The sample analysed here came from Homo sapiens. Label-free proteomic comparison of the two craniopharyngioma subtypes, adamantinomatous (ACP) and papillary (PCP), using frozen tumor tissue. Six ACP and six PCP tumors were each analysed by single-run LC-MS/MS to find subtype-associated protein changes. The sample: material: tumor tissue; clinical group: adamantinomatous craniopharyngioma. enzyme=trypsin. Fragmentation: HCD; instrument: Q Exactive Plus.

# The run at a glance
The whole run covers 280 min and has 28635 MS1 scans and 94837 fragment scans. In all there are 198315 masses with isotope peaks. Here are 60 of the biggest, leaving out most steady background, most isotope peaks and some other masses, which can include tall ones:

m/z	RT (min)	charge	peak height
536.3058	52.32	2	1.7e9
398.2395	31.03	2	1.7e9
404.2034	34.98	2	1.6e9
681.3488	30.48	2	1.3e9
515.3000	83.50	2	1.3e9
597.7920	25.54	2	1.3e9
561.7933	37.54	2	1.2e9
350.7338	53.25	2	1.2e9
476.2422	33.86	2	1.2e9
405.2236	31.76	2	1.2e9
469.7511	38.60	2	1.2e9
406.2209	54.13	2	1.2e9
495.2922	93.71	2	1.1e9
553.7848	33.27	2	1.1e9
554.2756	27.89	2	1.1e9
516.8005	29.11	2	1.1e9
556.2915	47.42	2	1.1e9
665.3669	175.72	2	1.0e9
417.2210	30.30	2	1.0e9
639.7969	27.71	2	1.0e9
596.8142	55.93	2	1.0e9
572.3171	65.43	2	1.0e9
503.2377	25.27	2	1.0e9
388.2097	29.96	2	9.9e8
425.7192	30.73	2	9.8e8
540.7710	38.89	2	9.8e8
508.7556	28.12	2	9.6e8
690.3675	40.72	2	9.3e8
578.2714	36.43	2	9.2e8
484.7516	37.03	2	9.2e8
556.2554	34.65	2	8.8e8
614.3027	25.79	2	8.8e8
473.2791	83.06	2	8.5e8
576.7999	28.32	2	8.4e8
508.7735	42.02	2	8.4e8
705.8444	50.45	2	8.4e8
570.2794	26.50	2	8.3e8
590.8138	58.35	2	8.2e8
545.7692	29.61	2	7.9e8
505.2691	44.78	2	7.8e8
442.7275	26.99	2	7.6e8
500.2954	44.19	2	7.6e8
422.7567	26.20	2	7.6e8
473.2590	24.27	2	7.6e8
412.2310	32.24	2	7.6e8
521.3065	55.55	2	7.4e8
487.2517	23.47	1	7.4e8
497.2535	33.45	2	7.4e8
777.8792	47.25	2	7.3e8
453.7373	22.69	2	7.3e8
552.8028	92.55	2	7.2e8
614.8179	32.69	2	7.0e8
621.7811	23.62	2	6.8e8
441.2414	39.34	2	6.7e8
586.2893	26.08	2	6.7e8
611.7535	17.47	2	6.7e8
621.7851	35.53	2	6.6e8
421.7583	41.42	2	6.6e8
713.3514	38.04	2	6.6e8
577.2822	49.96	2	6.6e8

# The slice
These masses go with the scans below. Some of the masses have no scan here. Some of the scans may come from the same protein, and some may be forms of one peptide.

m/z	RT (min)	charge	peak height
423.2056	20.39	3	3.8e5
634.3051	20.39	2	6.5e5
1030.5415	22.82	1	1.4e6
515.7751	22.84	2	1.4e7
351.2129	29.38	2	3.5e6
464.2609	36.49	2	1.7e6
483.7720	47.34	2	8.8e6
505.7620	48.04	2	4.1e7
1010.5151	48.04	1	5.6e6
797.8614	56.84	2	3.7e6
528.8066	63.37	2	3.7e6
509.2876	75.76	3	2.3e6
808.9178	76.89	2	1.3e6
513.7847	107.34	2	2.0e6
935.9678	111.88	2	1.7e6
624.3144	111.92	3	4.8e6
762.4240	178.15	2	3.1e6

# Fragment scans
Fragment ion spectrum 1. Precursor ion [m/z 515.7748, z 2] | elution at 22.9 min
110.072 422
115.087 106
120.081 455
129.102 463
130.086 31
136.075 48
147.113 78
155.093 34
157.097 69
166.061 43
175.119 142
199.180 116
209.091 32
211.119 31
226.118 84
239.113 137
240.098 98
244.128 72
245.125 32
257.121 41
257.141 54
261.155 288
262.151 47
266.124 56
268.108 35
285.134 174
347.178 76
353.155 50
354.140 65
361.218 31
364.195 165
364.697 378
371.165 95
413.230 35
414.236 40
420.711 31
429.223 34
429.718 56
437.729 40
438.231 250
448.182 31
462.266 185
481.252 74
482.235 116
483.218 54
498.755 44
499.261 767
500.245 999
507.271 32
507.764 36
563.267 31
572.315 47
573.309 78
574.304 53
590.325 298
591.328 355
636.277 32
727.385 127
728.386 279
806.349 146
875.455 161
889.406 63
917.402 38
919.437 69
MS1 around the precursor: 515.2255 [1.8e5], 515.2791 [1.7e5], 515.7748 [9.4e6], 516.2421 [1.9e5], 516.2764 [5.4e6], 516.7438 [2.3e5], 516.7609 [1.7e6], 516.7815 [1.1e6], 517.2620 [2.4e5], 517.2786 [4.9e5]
Candidate sequences:
#1 GVFHQTVSR (prob. 99%)
Peak annotations: 175.119 -> y1; 262.151 -> y2; 361.218 -> y3; 462.266 -> y4; 590.325 -> y5; 727.385 -> y6; 364.195 -> y6^2; 437.729 -> y7^2; 157.097 -> b2; 245.125 -> y2-17; 572.315 -> y5-18; 129.102 -> a2; 110.072 -> imm(H); 120.081 -> imm(F)

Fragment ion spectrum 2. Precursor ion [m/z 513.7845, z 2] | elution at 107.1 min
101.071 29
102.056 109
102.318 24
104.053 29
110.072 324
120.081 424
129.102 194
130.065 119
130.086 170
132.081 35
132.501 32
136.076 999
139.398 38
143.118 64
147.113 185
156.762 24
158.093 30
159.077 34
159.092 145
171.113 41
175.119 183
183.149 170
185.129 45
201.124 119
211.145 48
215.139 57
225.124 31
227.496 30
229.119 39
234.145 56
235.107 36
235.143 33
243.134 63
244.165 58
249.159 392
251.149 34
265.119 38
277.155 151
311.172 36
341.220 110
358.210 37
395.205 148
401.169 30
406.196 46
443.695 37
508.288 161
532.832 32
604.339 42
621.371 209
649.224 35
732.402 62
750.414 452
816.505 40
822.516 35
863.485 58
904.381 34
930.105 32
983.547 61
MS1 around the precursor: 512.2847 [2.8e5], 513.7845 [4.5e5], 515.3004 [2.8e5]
Candidate sequences:
#1 YLELLGYR (prob. 99%)
Peak annotations: 175.119 -> y1; 395.205 -> y3; 508.288 -> y4; 621.371 -> y5; 750.414 -> y6; 277.155 -> b2; 406.196 -> b3; 158.093 -> y1-17; 604.339 -> y5-17; 732.402 -> y6-18; 249.159 -> a2; 143.118 -> internal-LG-28; 171.113 -> internal-LG; 215.139 -> internal-LE-28; 225.124 -> internal-LE-18; 243.134 -> internal-LE; 102.056 -> imm(E); 136.076 -> imm(Y)

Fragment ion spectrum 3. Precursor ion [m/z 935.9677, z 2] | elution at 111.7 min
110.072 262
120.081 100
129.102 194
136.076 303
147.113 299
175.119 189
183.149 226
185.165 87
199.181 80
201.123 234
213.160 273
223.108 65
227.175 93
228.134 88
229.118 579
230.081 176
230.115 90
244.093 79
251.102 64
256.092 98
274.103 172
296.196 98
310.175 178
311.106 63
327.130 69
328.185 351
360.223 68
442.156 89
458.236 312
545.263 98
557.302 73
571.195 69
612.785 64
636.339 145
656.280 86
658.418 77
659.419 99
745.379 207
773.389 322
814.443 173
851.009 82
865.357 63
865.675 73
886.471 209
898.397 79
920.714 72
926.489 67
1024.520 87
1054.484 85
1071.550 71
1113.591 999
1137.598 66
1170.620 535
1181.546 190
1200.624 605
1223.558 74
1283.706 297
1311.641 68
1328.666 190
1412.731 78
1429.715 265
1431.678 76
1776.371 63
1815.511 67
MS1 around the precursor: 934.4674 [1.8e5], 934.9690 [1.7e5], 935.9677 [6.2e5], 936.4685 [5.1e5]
Candidate sequences:
#1 GDTANEIGQVLHFENVK (prob. 99%)
Peak annotations: 147.113 -> y1; 360.223 -> y3; 636.339 -> y5; 773.389 -> y6; 886.471 -> y7; 1113.591 -> y9; 557.302 -> y9^2; 1170.620 -> y10; 1283.706 -> y11; 1412.731 -> y12; 274.103 -> b3; 129.102 -> y1-18; 256.092 -> b3-18; 327.130 -> b4-18; 442.156 -> b5-17; 571.195 -> b6-17; 110.072 -> imm(H); 120.081 -> imm(F)

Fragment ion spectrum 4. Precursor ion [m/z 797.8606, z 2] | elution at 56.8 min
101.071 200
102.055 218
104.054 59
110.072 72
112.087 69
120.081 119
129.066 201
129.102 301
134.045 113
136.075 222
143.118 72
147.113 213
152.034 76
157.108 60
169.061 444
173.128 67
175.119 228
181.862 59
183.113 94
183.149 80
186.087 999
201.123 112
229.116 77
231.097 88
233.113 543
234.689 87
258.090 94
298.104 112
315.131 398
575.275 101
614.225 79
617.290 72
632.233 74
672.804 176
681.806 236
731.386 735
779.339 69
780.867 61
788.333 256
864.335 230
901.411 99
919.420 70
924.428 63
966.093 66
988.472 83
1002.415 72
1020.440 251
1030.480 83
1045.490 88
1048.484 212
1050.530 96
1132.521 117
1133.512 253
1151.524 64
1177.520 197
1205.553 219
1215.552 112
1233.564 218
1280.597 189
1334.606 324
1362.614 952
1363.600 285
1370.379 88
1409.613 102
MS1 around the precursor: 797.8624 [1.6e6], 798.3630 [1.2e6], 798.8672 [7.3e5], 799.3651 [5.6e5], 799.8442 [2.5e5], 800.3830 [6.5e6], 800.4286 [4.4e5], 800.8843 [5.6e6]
Candidate sequences:
#1 GQEFLRPC[Carbamidomethyl]GSTEVD (prob. 99%)
Peak annotations: 134.045 -> y1; 233.113 -> y2; 864.335 -> y8; 1020.440 -> y9; 1133.512 -> y10; 1280.597 -> y11; 1409.613 -> y12; 186.087 -> b2; 315.131 -> b3; 575.275 -> b5; 731.386 -> b6; 988.472 -> b8; 1045.490 -> b9; 1132.521 -> b10; 1233.564 -> b11; 617.290 -> b11^2; 1362.614 -> b12; 681.806 -> b12^2; 1002.415 -> y9-18; 169.061 -> b2-17; 298.104 -> b3-17; 1215.552 -> b11-18; 672.804 -> b12-18^2; 201.123 -> internal-EV-28; 229.116 -> internal-EV; 231.097 -> internal-TE; 258.090 -> internal-PC[Carbamidomethyl]; 632.233 -> internal-PC[Carbamidomethyl]GSTE; 101.071 -> imm(Q); 102.055 -> imm(E); 112.087 -> imm(R-17); 120.081 -> imm(F)

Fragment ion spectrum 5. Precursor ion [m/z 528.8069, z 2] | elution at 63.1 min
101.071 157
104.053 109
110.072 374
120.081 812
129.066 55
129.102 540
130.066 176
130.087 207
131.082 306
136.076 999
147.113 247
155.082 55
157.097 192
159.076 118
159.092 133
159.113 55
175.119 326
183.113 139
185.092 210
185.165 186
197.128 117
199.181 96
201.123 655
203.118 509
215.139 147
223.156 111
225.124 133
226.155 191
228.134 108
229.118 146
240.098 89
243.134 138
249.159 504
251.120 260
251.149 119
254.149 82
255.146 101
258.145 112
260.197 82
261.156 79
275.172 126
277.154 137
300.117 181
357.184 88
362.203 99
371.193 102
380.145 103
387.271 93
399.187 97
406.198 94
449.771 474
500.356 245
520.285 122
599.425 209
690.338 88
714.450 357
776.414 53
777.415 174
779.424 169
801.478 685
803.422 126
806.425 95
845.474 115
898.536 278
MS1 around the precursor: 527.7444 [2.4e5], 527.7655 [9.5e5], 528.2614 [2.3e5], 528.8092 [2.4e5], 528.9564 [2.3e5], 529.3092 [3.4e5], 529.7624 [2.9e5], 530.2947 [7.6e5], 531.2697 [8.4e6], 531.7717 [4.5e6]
Candidate sequences:
#1 SAPSDVILVR (prob. 99%)
Peak annotations: 175.119 -> y1; 387.271 -> y3; 500.356 -> y4; 599.425 -> y5; 714.450 -> y6; 801.478 -> y7; 898.536 -> y8; 449.771 -> y8^2; 159.076 -> b2; 131.082 -> a2; 228.134 -> a3; 300.117 -> internal-PSD; 399.187 -> internal-PSDV

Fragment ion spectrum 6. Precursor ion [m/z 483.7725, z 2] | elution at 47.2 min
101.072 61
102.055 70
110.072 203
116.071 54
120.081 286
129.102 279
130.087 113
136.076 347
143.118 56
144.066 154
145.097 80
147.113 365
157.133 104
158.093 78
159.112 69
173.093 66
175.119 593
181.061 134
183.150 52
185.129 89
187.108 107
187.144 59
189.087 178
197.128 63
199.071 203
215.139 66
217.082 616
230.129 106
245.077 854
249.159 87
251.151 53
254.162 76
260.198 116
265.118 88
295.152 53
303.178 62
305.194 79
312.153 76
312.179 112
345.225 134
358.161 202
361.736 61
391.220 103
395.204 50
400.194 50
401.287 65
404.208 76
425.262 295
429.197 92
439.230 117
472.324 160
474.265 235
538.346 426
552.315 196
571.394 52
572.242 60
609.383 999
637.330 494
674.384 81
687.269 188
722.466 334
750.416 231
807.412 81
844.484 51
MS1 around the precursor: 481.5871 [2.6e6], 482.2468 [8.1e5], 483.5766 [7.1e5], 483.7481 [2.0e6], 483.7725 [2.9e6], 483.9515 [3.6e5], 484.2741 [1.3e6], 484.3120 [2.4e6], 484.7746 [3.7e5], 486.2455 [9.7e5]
Candidate sequences:
#1 DEIALLHR (prob. 99%)
Peak annotations: 175.119 -> y1; 312.179 -> y2; 425.262 -> y3; 538.346 -> y4; 609.383 -> y5; 305.194 -> y5^2; 722.466 -> y6; 361.736 -> y6^2; 245.077 -> b2; 358.161 -> b3; 429.197 -> b4; 158.093 -> y1-17; 295.152 -> y2-17; 217.082 -> a2; 157.133 -> internal-IA-28; 185.129 -> internal-IA; 251.151 -> internal-LH; 102.055 -> imm(E); 110.072 -> imm(H)

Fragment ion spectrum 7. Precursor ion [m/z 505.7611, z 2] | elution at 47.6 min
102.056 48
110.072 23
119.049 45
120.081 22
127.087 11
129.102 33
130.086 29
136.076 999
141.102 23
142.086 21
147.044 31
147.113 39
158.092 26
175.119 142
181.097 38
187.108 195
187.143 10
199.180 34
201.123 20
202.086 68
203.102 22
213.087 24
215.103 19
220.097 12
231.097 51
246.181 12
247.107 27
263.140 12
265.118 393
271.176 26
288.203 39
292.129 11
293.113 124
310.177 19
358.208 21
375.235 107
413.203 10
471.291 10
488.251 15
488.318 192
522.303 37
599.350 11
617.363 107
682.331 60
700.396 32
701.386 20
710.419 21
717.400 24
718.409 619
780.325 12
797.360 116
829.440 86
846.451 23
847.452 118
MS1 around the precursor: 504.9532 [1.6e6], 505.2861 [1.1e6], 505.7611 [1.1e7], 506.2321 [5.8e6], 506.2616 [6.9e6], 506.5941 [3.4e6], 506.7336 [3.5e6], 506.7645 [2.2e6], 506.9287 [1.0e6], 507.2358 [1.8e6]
Candidate sequences:
#1 YETELSLR (prob. 99%)
Peak annotations: 175.119 -> y1; 288.203 -> y2; 375.235 -> y3; 488.318 -> y4; 617.363 -> y5; 718.409 -> y6; 847.452 -> y7; 293.113 -> b2; 158.092 -> y1-17; 271.176 -> y2-17; 358.208 -> y3-17; 471.291 -> y4-17; 599.350 -> y5-18; 700.396 -> y6-18; 701.386 -> y6-17; 829.440 -> y7-18; 265.118 -> a2; 201.123 -> internal-LS; 203.102 -> internal-ET-28; 213.087 -> internal-ET-18; 231.097 -> internal-ET; 102.056 -> imm(E); 136.076 -> imm(Y)

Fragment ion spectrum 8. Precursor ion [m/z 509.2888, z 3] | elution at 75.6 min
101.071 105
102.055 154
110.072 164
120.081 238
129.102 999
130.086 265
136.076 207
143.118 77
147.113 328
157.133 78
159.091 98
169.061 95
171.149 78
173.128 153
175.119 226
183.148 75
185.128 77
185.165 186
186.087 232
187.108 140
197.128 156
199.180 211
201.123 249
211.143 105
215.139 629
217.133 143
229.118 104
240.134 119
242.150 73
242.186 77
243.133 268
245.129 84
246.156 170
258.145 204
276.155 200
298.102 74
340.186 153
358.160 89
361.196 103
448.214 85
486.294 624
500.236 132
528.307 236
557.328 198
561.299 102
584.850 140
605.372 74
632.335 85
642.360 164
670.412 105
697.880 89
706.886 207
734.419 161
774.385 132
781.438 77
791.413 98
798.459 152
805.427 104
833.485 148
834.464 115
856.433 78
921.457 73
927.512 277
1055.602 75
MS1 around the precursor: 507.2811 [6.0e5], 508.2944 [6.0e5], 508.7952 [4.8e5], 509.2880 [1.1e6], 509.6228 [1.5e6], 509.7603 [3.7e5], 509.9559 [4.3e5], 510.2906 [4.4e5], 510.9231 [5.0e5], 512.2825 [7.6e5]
Candidate sequences:
#1 LEDLKEQLAPLEK (prob. 99%)
Peak annotations: 147.113 -> y1; 276.155 -> y2; 486.294 -> y4; 557.328 -> y5; 670.412 -> y6; 927.512 -> y8; 1055.602 -> y9; 528.307 -> y9^2; 584.850 -> y10^2; 642.360 -> y11^2; 706.886 -> y12^2; 243.133 -> b2; 358.160 -> b3; 856.433 -> b7; 129.102 -> y1-18; 130.086 -> y1-17; 258.145 -> y2-18; 781.438 -> y7-17; 697.880 -> y12-18^2; 215.139 -> a2; 157.133 -> internal-LA-28; 183.148 -> internal-PL-28; 185.128 -> internal-LA; 201.123 -> internal-DL-28; 211.143 -> internal-PL; 229.118 -> internal-DL; 242.150 -> internal-QL; 242.186 -> internal-LK; 340.186 -> internal-PLE; 101.071 -> imm(Q); 102.055 -> imm(E)

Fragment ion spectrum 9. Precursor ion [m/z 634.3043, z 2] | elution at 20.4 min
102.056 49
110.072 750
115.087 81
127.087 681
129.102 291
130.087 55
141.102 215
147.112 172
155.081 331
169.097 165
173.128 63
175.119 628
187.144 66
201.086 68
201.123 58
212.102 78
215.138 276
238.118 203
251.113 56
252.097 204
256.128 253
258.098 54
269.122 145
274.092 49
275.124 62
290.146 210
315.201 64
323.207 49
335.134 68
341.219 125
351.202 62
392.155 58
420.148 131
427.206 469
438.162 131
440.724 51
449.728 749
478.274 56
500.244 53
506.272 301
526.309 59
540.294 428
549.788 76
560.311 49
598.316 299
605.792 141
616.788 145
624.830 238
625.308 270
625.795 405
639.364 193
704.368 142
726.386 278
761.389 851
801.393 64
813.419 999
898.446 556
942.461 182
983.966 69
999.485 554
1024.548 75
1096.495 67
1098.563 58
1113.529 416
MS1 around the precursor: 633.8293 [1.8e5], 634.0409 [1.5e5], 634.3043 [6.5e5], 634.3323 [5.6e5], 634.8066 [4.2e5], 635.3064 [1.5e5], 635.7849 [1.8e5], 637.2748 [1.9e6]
Candidate sequences:
#1 GPNGESSVIHDR (prob. 99%)
Peak annotations: 175.119 -> y1; 290.146 -> y2; 427.206 -> y3; 540.294 -> y4; 639.364 -> y5; 726.386 -> y6; 813.419 -> y7; 942.461 -> y8; 999.485 -> y9; 500.244 -> y9^2; 1113.529 -> y10; 605.792 -> y11^2; 155.081 -> b2; 269.122 -> b3; 1096.495 -> y10-17; 251.113 -> b3-18; 252.097 -> b3-17; 438.162 -> b5-17; 127.087 -> a2; 625.795 -> precursor-17^2; 212.102 -> internal-PN; 102.056 -> imm(E); 110.072 -> imm(H)

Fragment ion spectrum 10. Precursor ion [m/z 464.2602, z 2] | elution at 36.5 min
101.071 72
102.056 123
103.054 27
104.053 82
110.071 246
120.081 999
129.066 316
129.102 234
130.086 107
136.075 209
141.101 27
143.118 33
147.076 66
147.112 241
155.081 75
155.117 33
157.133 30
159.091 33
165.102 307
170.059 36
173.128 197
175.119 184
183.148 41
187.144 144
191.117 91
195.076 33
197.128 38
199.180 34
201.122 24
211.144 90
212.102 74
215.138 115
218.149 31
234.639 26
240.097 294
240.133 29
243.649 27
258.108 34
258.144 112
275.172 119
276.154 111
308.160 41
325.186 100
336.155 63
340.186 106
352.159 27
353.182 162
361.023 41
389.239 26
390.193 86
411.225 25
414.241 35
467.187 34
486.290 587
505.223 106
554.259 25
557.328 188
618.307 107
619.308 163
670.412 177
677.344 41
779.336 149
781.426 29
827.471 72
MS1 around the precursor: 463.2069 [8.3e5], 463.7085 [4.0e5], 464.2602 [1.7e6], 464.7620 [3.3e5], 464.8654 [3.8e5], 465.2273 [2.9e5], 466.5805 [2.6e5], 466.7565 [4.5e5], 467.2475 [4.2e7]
Relative to scan 8, this peptide measures about 598.34 Da lighter. Recurring here: that scan's y1, y2, y4, y5 and y6.
Candidate sequences:
#1 EQLAPLEK (prob. 99%)
Peak annotations: 147.112 -> y1; 276.154 -> y2; 389.239 -> y3; 486.290 -> y4; 243.649 -> y4^2; 557.328 -> y5; 670.412 -> y6; 258.108 -> b2; 129.102 -> y1-18; 130.086 -> y1-17; 258.144 -> y2-18; 240.097 -> b2-18; 353.182 -> b3-18; 102.056 -> a1; 340.186 -> internal-PLE; 411.225 -> internal-APLE; 101.071 -> imm(Q)

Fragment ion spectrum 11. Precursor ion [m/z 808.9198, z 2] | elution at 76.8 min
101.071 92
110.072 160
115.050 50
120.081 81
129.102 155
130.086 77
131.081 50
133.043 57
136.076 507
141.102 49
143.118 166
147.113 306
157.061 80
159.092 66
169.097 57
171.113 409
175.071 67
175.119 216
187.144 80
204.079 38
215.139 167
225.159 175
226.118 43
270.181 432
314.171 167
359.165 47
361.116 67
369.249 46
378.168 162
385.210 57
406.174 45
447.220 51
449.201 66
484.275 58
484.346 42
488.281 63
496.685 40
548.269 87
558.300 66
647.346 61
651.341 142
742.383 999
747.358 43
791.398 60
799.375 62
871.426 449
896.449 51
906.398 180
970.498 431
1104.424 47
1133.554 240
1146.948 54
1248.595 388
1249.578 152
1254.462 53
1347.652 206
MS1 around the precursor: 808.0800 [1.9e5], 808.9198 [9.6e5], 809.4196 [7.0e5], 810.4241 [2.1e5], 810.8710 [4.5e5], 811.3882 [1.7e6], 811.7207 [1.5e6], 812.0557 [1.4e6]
Candidate sequences:
#1 VAVVDYVEPSPQGTR (prob. 99%)
Peak annotations: 175.119 -> y1; 558.300 -> y5; 742.383 -> y7; 871.426 -> y8; 970.498 -> y9; 1133.554 -> y10; 1248.595 -> y11; 1347.652 -> y12; 171.113 -> b2; 270.181 -> b3; 369.249 -> b4; 484.275 -> b5; 647.346 -> b6; 143.118 -> a2; 226.118 -> internal-PQ; 314.171 -> internal-VVD; 378.168 -> internal-VDY; 385.210 -> internal-AVVD; 101.071 -> imm(Q); 136.076 -> imm(Y)

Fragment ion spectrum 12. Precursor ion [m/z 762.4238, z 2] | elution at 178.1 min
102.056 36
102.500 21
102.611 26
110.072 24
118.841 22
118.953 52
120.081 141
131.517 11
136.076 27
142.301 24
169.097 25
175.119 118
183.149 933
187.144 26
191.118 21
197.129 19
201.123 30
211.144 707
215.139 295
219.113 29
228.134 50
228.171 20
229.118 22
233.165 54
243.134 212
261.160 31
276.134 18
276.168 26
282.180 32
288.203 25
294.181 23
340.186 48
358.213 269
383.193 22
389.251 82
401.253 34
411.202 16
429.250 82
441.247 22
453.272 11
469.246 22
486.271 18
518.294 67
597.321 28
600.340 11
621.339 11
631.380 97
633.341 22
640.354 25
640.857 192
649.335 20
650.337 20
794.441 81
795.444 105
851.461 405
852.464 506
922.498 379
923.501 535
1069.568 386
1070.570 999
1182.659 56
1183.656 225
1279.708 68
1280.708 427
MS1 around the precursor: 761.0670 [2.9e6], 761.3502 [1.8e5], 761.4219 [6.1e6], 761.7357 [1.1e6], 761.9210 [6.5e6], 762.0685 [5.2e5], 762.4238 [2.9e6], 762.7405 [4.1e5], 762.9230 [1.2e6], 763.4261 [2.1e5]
Candidate sequences: no peptide assigned

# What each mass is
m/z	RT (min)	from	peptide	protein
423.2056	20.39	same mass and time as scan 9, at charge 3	GPNGESSVIHDR	PPL
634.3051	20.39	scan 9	GPNGESSVIHDR	PPL
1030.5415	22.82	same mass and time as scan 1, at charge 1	GVFHQTVSR	COL6A1
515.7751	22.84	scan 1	GVFHQTVSR	COL6A1
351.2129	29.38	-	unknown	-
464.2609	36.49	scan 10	EQLAPLEK	MCU
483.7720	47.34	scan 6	DEIALLHR	CALHM4
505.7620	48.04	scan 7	YETELSLR	KRT33A (or a close relative)
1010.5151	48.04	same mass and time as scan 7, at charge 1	YETELSLR	KRT33A (or a close relative)
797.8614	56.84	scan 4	GQEFLRPC[Carbamidomethyl]GSTEVD	P4HA2
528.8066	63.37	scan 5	SAPSDVILVR	CALHM4
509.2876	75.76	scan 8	LEDLKEQLAPLEK	MCU
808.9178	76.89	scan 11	VAVVDYVEPSPQGTR	TXNRD2
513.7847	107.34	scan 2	YLELLGYR	SEC31A
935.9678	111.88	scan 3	GDTANEIGQVLHFENVK	SERPINB5
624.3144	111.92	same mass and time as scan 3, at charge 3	GDTANEIGQVLHFENVK	SERPINB5
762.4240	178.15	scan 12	unknown	-

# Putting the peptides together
- Scans 5 and 6: 2 peptides of Calcium homeostasis modulator protein 4 (CALHM4, Q5JW98). These scans cover residues 165-182 of its 314 residues.
- Scans 8 and 10: 2 peptides of Calcium uniporter protein, mitochondrial (MCU, Q8NE86). These scans cover residues 207-219 of its 351 residues.